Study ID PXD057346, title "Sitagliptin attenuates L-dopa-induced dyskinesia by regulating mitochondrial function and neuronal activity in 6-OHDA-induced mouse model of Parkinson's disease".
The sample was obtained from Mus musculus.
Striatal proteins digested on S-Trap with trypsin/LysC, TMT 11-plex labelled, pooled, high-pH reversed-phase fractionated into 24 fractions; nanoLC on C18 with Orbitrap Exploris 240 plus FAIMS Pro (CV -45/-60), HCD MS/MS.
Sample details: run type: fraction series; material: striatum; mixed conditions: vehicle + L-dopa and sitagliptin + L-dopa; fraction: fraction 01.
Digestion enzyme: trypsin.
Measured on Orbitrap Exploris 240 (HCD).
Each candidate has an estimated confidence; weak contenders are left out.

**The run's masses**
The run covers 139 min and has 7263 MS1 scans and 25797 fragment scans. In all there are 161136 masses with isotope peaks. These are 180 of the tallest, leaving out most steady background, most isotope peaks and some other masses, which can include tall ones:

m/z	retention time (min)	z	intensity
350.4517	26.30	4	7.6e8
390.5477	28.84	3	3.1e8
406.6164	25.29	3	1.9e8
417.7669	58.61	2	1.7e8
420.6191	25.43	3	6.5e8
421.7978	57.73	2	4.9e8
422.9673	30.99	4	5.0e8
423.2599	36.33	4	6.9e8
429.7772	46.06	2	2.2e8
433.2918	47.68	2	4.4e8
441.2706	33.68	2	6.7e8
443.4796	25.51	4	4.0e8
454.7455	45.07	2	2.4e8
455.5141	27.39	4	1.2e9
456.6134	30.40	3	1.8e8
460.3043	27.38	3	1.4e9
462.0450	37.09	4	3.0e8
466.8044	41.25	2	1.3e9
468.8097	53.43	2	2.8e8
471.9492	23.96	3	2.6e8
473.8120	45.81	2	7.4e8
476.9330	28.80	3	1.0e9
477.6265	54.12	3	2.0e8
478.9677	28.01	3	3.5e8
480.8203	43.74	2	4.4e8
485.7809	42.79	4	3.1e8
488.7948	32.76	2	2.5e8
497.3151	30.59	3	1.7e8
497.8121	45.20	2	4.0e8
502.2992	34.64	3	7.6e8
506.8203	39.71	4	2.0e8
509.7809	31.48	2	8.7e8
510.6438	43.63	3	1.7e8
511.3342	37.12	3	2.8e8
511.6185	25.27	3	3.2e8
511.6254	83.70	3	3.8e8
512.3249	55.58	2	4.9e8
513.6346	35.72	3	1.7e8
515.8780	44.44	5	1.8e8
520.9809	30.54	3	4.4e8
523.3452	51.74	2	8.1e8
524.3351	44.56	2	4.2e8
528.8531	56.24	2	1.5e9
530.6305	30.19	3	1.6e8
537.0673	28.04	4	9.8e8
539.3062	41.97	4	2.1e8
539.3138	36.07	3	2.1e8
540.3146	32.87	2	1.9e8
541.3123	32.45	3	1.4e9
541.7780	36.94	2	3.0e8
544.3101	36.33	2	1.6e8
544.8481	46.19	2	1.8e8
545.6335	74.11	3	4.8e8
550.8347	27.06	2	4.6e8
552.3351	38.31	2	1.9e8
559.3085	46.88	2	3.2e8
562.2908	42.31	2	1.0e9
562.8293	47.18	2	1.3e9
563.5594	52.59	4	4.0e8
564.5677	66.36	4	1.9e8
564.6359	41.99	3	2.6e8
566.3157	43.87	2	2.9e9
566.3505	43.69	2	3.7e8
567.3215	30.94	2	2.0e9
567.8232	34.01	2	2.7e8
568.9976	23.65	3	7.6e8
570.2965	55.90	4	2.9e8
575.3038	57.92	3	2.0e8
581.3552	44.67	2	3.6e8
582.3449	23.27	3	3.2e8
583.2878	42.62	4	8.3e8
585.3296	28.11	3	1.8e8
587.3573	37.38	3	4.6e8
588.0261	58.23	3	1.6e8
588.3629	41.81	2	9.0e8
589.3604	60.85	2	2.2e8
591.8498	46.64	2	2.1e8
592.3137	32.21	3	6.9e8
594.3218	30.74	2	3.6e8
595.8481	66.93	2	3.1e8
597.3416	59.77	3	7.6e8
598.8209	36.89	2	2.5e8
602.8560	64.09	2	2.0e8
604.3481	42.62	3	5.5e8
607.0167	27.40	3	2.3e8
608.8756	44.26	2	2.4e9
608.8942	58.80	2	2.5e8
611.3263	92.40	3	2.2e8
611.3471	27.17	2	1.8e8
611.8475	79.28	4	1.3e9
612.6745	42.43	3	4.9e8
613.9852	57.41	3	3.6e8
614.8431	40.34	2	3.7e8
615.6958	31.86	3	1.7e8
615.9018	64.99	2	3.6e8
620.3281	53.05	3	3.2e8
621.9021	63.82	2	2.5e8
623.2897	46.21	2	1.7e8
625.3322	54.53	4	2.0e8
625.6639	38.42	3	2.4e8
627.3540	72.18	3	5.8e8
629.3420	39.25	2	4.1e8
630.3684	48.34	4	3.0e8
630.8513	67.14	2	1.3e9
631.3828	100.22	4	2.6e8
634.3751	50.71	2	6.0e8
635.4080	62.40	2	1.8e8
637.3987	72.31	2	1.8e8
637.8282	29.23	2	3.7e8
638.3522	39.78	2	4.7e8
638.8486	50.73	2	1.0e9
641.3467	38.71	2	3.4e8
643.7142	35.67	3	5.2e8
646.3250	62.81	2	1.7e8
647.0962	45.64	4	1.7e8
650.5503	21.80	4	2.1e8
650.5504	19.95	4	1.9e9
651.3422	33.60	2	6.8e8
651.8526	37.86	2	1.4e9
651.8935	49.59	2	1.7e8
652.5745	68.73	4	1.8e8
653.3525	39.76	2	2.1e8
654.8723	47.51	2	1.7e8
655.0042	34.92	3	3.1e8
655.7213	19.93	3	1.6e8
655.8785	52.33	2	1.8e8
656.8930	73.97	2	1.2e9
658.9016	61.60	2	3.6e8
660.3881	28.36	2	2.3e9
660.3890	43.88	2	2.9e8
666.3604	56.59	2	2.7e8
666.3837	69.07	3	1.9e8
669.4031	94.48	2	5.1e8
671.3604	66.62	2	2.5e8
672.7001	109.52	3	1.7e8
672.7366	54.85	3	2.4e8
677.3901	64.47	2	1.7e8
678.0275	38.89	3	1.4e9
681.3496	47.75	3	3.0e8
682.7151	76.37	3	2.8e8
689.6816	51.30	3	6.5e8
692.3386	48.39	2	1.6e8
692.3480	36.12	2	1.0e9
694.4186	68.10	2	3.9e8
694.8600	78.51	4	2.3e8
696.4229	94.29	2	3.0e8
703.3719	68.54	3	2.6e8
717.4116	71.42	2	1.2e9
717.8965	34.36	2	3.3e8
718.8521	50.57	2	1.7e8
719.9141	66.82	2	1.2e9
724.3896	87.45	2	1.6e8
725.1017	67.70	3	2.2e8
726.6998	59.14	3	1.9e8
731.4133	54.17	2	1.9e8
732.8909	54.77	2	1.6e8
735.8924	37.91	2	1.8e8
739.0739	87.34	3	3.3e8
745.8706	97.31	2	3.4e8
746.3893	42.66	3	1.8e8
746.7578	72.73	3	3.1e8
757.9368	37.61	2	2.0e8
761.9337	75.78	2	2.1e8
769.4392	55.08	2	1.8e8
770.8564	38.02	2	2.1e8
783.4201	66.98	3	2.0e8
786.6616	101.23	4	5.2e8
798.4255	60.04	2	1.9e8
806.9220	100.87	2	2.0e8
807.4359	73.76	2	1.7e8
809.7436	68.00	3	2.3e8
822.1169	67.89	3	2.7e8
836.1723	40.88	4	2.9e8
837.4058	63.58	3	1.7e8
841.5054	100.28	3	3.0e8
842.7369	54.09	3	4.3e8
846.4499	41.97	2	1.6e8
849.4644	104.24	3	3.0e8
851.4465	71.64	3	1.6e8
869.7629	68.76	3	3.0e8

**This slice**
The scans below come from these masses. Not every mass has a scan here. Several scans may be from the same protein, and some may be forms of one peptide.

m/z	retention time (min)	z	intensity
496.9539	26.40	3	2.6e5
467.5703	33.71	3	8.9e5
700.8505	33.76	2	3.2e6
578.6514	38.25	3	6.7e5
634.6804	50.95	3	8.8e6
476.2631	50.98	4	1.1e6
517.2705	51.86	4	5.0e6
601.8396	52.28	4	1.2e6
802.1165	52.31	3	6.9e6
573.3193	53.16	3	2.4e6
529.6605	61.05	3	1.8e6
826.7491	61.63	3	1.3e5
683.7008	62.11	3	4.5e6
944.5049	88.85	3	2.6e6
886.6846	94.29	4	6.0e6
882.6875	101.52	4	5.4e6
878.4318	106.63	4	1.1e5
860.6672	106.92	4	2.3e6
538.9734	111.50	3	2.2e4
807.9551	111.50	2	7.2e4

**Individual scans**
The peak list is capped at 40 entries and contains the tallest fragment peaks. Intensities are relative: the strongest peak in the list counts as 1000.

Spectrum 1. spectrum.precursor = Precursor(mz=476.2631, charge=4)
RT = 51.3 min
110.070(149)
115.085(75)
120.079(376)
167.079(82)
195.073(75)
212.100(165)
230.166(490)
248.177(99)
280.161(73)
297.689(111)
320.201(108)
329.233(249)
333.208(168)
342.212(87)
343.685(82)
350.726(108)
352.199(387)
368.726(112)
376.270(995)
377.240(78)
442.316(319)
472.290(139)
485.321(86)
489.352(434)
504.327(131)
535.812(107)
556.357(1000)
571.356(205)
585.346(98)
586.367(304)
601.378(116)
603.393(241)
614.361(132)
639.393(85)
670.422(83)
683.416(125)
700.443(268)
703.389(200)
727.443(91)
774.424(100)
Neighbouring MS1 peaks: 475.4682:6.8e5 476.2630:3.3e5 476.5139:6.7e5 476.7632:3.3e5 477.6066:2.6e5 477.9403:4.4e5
Peptide matches: {"(tmt)-VLNM(ox)AAENNPNIK(tmt)": "99%"}
Marked peaks:
556.36 b3
376.27 y1
230.17 intact tag
489.35 y2
442.32 b2
586.37 y3-NH3
700.44 y4
329.23 b1
603.39 y3
703.39 b4
212.10 int NP
683.42 y4-NH3
350.73 y4²⁺
774.42 b5
342.21 y4-NH3²⁺
639.39 b4-CH4SO

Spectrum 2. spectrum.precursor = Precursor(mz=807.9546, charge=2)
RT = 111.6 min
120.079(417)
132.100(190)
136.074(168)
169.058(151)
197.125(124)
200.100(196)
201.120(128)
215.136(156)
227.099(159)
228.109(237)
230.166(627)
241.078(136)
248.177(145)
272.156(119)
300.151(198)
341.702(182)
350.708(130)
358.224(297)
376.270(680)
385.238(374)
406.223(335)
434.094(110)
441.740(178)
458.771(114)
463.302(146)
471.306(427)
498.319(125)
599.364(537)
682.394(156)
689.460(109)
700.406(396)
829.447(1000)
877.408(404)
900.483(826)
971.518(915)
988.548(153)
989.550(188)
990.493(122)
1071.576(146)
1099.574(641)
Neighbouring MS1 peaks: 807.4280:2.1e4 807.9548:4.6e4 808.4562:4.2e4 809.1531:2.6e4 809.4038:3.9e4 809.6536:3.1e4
Peptide matches: {"(tmt)-QIQTEAAQLLTGL": "99%"}
Marked peaks:
829.45 b5
971.52 b7
900.48 b6
1099.57 b8
230.17 intact tag
599.36 b3
471.31 b2
700.41 b4
385.24 y4-H2O
358.22 b1
200.10 int AQ
132.10 y1
682.39 b4-H2O
215.14 int LT
1071.58 a8
498.32 y5-H2O
197.13 int LT-H2O
272.16 y3-H2O

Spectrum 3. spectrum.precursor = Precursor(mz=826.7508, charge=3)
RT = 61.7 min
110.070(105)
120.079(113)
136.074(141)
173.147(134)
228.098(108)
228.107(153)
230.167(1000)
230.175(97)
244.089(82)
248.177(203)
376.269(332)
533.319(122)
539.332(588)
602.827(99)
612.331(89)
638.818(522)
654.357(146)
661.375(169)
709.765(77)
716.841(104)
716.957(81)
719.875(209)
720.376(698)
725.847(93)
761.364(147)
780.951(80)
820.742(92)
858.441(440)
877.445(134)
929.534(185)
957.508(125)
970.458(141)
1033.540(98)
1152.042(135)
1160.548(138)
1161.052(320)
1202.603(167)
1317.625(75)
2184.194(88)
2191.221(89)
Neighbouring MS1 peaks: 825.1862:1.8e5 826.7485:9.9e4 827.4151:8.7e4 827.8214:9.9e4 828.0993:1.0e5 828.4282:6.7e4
Peptide matches: {"(tmt)-FGVQSERQDSSAVGFDYK(tmt)": "99%"}
Marked peaks:
230.17 intact tag
539.33 y2
638.82 b9²⁺
858.44 y5
376.27 y1
661.38 b4
1202.60 y9
761.36 b12²⁺
654.36 y3
136.07 imm Y
970.46 b16²⁺
877.45 b6
957.51 y6
533.32 b3
120.08 imm F
716.84 b11-H2O²⁺
1033.54 b7
725.85 b11²⁺
820.74 prec-H2O³⁺
244.09 int QD
1317.63 y10

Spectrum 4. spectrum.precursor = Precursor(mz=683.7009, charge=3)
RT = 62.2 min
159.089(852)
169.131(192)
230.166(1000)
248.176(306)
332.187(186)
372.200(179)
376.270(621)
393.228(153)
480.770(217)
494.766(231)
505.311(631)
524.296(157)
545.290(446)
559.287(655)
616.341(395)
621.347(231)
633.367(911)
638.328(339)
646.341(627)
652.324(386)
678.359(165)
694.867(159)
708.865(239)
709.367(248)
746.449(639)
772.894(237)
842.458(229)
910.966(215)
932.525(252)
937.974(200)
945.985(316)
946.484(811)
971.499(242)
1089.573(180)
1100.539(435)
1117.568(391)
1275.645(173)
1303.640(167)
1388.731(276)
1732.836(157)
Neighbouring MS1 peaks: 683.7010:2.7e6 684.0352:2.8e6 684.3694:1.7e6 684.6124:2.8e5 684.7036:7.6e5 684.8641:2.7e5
Peptide matches: {"(tmt)-YNRPVEEWLQEK(tmt)": "99%"}
Marked peaks:
230.17 intact tag
633.37 y3
159.09 imm W
559.29 b7²⁺
746.45 y4
505.31 y2
646.34 b3-NH3
376.27 y1
1100.54 b7-NH3
616.34 y3-NH3
1117.57 b7
652.32 b8²⁺
932.53 y5
709.37 b9²⁺+i
971.50 b6-NH3
708.87 b9²⁺
772.89 b10²⁺
494.77 b6²⁺
842.46 b5-NH3
332.19 b3²⁺
1089.57 a7
372.20 b4-NH3²⁺
1275.65 a8
1303.64 b8
393.23 b1

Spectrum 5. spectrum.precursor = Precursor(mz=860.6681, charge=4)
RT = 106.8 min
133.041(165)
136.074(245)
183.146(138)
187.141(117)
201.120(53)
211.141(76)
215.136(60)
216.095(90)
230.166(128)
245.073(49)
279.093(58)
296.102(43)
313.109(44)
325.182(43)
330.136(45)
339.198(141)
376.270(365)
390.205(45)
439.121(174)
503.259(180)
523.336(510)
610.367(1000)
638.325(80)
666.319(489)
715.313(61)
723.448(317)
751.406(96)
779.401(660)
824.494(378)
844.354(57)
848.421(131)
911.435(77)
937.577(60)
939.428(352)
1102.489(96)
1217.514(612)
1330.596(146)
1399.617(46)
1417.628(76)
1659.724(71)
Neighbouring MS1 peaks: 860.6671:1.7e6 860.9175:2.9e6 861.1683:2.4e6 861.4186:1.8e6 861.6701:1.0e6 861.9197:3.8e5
Peptide matches: {"(tmt)-GSEYLC(cam)YDLSQNPIQSSSDEITLSFK(tmt)": "99%"}
Marked peaks:
610.37 y3
779.40 b5
1217.51 b8
523.34 y2
666.32 b4
824.49 y5
376.27 y1
939.43 b6
723.45 y4
136.07 imm Y
503.26 b3
439.12 int C(cam)YD
133.04 imm C(cam)
1330.60 b9
339.20 int PIQ
183.15 int PI-CO
230.17 intact tag
187.14 int IT-CO
1102.49 b7
751.41 a5
216.10 int SQ
638.33 a4
911.44 a6
1417.63 b10
211.14 int PI
1659.72 b12
215.14 int IT
937.58 y6
279.09 int YD
201.12 int LS
245.07 int DE
1399.62 b10-H2O
330.14 int SQN
325.18 int NPI

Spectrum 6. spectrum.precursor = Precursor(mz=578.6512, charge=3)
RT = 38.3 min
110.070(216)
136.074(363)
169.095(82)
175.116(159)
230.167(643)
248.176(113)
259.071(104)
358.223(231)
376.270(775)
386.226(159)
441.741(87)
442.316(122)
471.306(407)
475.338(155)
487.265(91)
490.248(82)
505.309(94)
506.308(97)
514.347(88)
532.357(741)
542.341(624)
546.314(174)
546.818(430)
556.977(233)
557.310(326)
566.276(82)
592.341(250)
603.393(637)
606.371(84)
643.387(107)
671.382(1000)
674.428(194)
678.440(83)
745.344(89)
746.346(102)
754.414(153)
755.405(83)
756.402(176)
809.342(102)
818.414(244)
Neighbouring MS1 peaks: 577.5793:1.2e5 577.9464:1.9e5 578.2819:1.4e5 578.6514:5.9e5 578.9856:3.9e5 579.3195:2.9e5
Peptide matches: {"(tmt)-QLAEM(ox)QNAAGVK(tmt)": "99%"}
Marked peaks:
671.38 b4
376.27 y1
532.36 y3
230.17 intact tag
603.39 y4
542.34 b3
471.31 b2
818.41 b5
358.22 b1
674.43 y5
386.23 y6-NH3²⁺
475.34 y2
754.41 b5-CH4SO
643.39 a4
514.35 a3

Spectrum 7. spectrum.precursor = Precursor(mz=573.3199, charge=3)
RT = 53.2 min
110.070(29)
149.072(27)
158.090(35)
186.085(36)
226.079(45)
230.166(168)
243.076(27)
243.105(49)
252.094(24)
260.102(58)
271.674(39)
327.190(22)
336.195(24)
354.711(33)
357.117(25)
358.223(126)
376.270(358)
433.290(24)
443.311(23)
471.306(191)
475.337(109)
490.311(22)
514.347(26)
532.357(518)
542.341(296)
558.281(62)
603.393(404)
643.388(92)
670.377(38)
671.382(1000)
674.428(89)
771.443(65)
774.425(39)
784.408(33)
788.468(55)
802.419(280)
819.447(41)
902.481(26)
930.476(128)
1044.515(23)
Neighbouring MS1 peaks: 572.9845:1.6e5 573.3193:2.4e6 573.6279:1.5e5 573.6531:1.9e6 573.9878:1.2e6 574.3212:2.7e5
Compared with scan 6, the neutral mass is about 15.99 Da lighter. Recurring here: that scan's b2, b3, b4, y1, y2, y3, y4 and y5. Shifted by that mass: scan 6's b5 to 802.42.
Peptide matches: {"(tmt)-QLAEMQNAAGVK(tmt)": "99%"}
Marked peaks:
671.38 b4
532.36 y3
603.39 y4
376.27 y1
542.34 b3
802.42 b5
471.31 b2
230.17 intact tag
930.48 b6
358.22 b1
475.34 y2
643.39 a4
674.43 y5
771.44 y6-NH3
260.10 int MQ
788.47 y6
243.11 int QN
774.43 a5
186.09 int NA
158.09 int NA-CO
784.41 b5-H2O
514.35 a3
902.48 a6
443.31 a2
1044.52 b7

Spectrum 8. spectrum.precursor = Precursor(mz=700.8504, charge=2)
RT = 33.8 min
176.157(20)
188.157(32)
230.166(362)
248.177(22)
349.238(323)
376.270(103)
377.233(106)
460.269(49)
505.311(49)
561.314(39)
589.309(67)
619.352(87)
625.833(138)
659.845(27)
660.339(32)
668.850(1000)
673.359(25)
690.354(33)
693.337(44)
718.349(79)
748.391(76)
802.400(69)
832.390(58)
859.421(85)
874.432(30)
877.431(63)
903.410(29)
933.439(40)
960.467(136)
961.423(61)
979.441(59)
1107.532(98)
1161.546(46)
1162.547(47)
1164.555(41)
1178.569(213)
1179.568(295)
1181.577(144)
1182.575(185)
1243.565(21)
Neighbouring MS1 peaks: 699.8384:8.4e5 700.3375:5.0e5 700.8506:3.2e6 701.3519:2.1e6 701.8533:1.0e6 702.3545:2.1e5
Peptide matches: {"(tmt)-FM(ox)EENEK(tmt)": "99%"}
Marked peaks:
668.85 prec-CH4SO²⁺
230.17 intact tag
349.24 a1
960.47 y6-CH4SO
377.23 b1
376.27 y1
619.35 y3
859.42 y5-H2O
718.35 b4-CH4SO
748.39 y4
589.31 b3-CH4SO
877.43 y5
832.39 b5-CH4SO
460.27 b2-CH4SO
505.31 y2

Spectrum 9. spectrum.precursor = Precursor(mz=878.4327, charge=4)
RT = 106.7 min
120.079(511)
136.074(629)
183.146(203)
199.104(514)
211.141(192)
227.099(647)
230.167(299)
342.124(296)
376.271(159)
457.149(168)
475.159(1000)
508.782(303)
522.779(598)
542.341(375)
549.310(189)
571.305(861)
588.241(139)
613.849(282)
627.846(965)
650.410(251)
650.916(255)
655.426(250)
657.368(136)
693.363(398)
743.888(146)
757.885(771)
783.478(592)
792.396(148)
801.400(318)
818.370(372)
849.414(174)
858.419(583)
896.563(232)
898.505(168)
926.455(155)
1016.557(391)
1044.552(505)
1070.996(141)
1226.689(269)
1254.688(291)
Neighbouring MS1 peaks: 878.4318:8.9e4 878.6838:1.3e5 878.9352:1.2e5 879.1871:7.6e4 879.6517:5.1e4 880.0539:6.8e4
Peptide matches: {"(tmt)-YREVN(-nh3)GLPIMESNYFDPSK(tmt)IQLPEDD": "35%", "other": "65%"}
Marked peaks:
475.16 y4
627.85 b9²⁺
571.31 b8²⁺
757.89 b11²⁺
227.10 int PE
136.07 imm Y
522.78 b7²⁺
783.48 int PSK(tmt)IQ
858.42 b13²⁺
199.10 int PE-CO
120.08 imm F
1044.55 b7
693.36 b10²⁺
1016.56 a7
542.34 int PSK(tmt)
801.40 b12²⁺
230.17 intact tag
342.12 int PED
1254.69 b9
1226.69 a9
655.43 int PSK(tmt)I
896.56 int PSK(tmt)IQL
183.15 int LP-CO
211.14 int LP
849.41 b13-H2O²⁺
457.15 y4-H2O
792.40 b12-H2O²⁺
1071.00 b16²⁺
588.24 y5
657.37 int DPSK(tmt)

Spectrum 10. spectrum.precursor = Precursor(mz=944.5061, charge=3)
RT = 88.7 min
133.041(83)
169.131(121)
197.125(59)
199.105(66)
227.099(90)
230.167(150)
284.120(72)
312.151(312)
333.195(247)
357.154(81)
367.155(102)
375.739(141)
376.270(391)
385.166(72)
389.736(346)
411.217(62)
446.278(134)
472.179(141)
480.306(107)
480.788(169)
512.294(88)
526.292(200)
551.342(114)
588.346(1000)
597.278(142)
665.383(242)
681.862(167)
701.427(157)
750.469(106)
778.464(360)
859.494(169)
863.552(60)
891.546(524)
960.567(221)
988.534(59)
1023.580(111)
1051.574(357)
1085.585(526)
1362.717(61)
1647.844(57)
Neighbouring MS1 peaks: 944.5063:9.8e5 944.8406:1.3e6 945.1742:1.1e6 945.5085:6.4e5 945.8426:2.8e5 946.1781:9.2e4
Peptide matches: {"(tmt)-LHANLLC(cam)PVDVADVPEGTLPDK(tmt)": "99%"}
Marked peaks:
588.35 y3
1085.59 y8
891.55 b6
376.27 y1
778.46 b5
1051.57 b7
389.74 b5²⁺
312.15 int PVD
333.20 b4²⁺
665.38 b4
526.29 b7²⁺
859.49 y6
681.86 b10²⁺
701.43 y4
230.17 intact tag
597.28 int PVDVAD
472.18 int C(cam)PVD
446.28 b6²⁺
169.13 int PV-CO
551.34 b3
1023.58 a7
480.31 b2
750.47 a5
227.10 int PE
133.04 imm C(cam)
357.15 int C(cam)PV
385.17 int PEGT
284.12 int PEG
199.11 int PE-CO
411.22 int PVDV
1362.72 b10
863.55 a6
988.53 y7
197.13 int PV
1647.84 b13

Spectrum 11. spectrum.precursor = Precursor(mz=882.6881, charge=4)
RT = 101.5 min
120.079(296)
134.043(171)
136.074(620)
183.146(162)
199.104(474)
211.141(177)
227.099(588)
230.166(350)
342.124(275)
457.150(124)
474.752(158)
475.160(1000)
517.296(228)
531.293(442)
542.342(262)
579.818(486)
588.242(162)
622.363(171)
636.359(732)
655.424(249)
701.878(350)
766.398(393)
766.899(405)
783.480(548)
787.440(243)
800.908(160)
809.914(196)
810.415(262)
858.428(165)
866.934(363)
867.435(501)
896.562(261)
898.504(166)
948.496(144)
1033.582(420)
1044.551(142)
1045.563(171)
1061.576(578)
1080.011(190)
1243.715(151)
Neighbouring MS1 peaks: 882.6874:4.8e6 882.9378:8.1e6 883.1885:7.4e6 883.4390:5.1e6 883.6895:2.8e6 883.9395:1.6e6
Peptide matches: {"(tmt)-YREVNGLPIMESNYFDPSK(tmt)IQLPEDD": "90%"}
Marked peaks:
475.16 y4
636.36 b9²⁺
136.07 imm Y
227.10 int PE
1061.58 b7
783.48 int PSK(tmt)IQ
867.44 b13²⁺+i
579.82 b8²⁺
199.10 int PE-CO
531.29 b7²⁺
1033.58 a7
766.90 b11²⁺+i
766.40 b11²⁺
866.93 b13²⁺
230.17 intact tag
701.88 b10²⁺
120.08 imm F
342.12 int PED
542.34 int PSK(tmt)
810.42 b12²⁺+i
896.56 int PSK(tmt)IQL
655.42 int PSK(tmt)I
809.91 b12²⁺
211.14 int LP
134.04 y1
1045.56 b7-NH3+i
858.43 b13-NH3²⁺
183.15 int LP-CO
588.24 y5
800.91 b12-H2O²⁺
474.75 b6²⁺
948.50 b6
1044.55 b7-NH3
457.15 y4-H2O

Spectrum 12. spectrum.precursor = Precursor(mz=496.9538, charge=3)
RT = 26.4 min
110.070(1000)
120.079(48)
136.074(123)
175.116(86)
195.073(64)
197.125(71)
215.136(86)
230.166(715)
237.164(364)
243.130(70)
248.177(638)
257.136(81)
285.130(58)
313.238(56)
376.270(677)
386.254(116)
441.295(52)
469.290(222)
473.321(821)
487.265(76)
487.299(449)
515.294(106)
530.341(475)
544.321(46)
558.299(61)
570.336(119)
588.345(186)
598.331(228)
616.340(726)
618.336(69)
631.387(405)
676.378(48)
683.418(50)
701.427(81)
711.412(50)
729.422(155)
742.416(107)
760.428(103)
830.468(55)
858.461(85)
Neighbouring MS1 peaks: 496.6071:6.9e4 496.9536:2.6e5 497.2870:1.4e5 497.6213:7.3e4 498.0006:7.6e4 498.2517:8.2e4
Peptide matches: {"EK(tmt)ELETGPK(tmt)": "99%"}
Marked peaks:
473.32 y2
616.34 b3
230.17 intact tag
376.27 y1
530.34 y3
487.30 b2
631.39 y4
237.16 y2²⁺
598.33 b3-H2O
469.29 b2-H2O
588.35 a3
729.42 b4
742.42 y5-H2O
760.43 y5
215.14 int EL-CO
858.46 b5
701.43 a4
243.13 int EL
830.47 a5
711.41 b4-H2O

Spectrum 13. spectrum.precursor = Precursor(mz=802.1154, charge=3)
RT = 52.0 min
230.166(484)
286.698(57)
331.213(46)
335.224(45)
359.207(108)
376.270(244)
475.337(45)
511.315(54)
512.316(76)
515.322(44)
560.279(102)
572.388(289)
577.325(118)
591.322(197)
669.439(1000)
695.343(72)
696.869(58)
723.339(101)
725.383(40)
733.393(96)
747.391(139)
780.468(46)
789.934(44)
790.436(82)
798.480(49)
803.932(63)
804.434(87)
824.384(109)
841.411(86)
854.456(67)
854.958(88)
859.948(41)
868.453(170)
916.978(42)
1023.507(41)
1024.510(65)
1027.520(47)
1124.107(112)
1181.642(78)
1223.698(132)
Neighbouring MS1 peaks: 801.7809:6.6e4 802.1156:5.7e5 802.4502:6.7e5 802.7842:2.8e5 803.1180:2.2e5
Peptide matches: {"(tmt)-ESNYTK(tmt)PGGTLEPPVK(tmt)": "99%"}
Marked peaks:
669.44 y4
230.17 intact tag
572.39 y3
376.27 y1
591.32 b6²⁺
868.45 b12²⁺
747.39 b10²⁺
1223.70 y10
824.38 b5
359.21 b1
560.28 b3
723.34 b4
804.43 b11²⁺+i
1181.64 b6
695.34 a4
803.93 b11²⁺
696.87 b9²⁺
286.70 y3²⁺
798.48 y5
780.47 y5-H2O
331.21 a1
475.34 y2
335.22 y4²⁺
916.98 b13²⁺
859.95 b12-NH3²⁺

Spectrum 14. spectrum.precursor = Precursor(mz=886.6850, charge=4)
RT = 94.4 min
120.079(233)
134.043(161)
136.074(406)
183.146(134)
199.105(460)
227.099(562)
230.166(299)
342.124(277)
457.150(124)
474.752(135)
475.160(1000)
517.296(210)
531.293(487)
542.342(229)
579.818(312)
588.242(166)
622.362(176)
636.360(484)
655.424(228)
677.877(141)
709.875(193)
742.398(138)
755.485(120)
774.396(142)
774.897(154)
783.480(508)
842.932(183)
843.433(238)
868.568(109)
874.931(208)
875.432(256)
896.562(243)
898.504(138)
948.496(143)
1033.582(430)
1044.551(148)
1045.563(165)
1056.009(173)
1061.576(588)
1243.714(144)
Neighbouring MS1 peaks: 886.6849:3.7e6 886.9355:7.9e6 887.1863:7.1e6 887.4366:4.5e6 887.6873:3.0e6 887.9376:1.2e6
Compared with scan 11, this peptide measures about 15.99 Da heavier. Recurring here: that scan's b6²⁺, b7, b7²⁺, b8²⁺, b9²⁺, y1, y4 and y5. Shifted by that mass, divided by the ion's charge: that scan's b10²⁺ to 709.88, b11²⁺ to 774.40, b13²⁺ to 874.93.
Peptide matches: {"(tmt)-YREVNGLPIM(ox)ESNYFDPSK(tmt)IQLPEDD": "90%"}
Marked peaks:
475.16 y4
1061.58 b7
227.10 int PE
783.48 int PSK(tmt)IQ
531.29 b7²⁺
636.36 b9²⁺
199.11 int PE-CO
1033.58 a7
136.07 imm Y
579.82 b8²⁺
230.17 intact tag
342.12 int PED
875.43 b13²⁺+i
896.56 int PSK(tmt)IQL
120.08 imm F
542.34 int PSK(tmt)
655.42 int PSK(tmt)I
874.93 b13²⁺
709.88 b10²⁺
588.24 y5
1045.56 b7-NH3+i
134.04 y1
774.90 b11²⁺+i
1044.55 b7-NH3
948.50 b6
774.40 b11²⁺
474.75 b6²⁺
457.15 y4-H2O

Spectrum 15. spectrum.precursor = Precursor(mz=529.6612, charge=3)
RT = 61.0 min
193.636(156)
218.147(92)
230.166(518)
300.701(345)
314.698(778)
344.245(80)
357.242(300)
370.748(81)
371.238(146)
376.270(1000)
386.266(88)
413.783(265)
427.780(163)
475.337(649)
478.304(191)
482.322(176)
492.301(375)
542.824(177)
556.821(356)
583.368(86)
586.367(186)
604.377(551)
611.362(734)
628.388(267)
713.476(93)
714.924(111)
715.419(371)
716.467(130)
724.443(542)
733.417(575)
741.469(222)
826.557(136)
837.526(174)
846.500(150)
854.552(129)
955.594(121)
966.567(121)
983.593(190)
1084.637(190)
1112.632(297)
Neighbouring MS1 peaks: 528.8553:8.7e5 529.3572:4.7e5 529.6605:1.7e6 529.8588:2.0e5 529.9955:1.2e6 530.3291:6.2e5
Peptide matches: {"(tmt)-RIELLEEVK(tmt)": "99%"}
Marked peaks:
376.27 y1
314.70 b3²⁺
611.36 b3-NH3
475.34 y2
733.42 y4
604.38 y3
724.44 b4-NH3
230.17 intact tag
492.30 b6²⁺
556.82 b7²⁺
1112.63 b7
628.39 b3
741.47 b4
983.59 b6
1084.64 a7
586.37 y3-H2O
482.32 b2-NH3
837.53 b5-NH3
427.78 b5²⁺
193.64 b1²⁺
846.50 y5
371.24 b4²⁺
826.56 a5
854.55 b5
955.59 a6
966.57 b6-NH3
713.48 a4
386.27 b1

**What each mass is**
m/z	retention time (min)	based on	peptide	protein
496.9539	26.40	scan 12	EK(tmt)ELETGPK(tmt)	Cttn
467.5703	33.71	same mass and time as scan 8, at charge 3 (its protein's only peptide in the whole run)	(tmt)-FM(ox)EENEK(tmt)	Bcap29 (rests on one peptide)
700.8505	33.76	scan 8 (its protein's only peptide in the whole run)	(tmt)-FM(ox)EENEK(tmt)	Bcap29 (rests on one peptide)
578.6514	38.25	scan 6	(tmt)-QLAEM(ox)QNAAGVK(tmt)	Nrxn3
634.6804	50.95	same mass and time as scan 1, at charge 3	(tmt)-VLNM(ox)AAENNPNIK(tmt)	Nrxn3
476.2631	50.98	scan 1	(tmt)-VLNM(ox)AAENNPNIK(tmt)	Nrxn3
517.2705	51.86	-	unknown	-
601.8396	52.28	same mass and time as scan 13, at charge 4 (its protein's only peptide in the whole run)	(tmt)-ESNYTK(tmt)PGGTLEPPVK(tmt)	Nit1 (rests on one peptide)
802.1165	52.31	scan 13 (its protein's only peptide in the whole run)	(tmt)-ESNYTK(tmt)PGGTLEPPVK(tmt)	Nit1 (rests on one peptide)
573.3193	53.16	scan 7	(tmt)-QLAEMQNAAGVK(tmt)	Nrxn3
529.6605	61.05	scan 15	(tmt)-RIELLEEVK(tmt)	Aqr
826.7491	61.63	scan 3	(tmt)-FGVQSERQDSSAVGFDYK(tmt)	Cttn
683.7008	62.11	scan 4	(tmt)-YNRPVEEWLQEK(tmt)	Nrxn3
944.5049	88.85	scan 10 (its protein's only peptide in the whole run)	(tmt)-LHANLLC(cam)PVDVADVPEGTLPDK(tmt)	Ids (rests on one peptide)
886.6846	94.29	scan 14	(tmt)-YREVNGLPIM(ox)ESNYFDPSK(tmt)IQLPEDD	Ndufb11
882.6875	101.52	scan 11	(tmt)-YREVNGLPIMESNYFDPSK(tmt)IQLPEDD	Ndufb11
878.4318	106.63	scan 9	(tmt)-YREVN(-nh3)GLPIMESNYFDPSK(tmt)IQLPEDD (only a guess)	Ndufb11, if the peptide is right
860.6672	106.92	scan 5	(tmt)-GSEYLC(cam)YDLSQNPIQSSSDEITLSFK(tmt)	Nrxn3
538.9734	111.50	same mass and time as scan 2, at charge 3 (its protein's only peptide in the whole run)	(tmt)-QIQTEAAQLLTGL	Rmdn1 (rests on one peptide)
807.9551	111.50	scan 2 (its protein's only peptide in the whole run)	(tmt)-QIQTEAAQLLTGL	Rmdn1 (rests on one peptide)

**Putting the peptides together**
- Scans 1, 4, 5, 6 and 7: 4 peptides of Neurexin-3 (Nrxn3, Q6P9K9). These scans cover residues 263-288, 625-636, 1224-1235 and 1273-1285 of its 1571 residues.
- Scans 3 and 12: 2 peptides of Src substrate cortactin (Cttn, Q60598). These scans cover residues 71-79 and 273-290 of its 546 residues.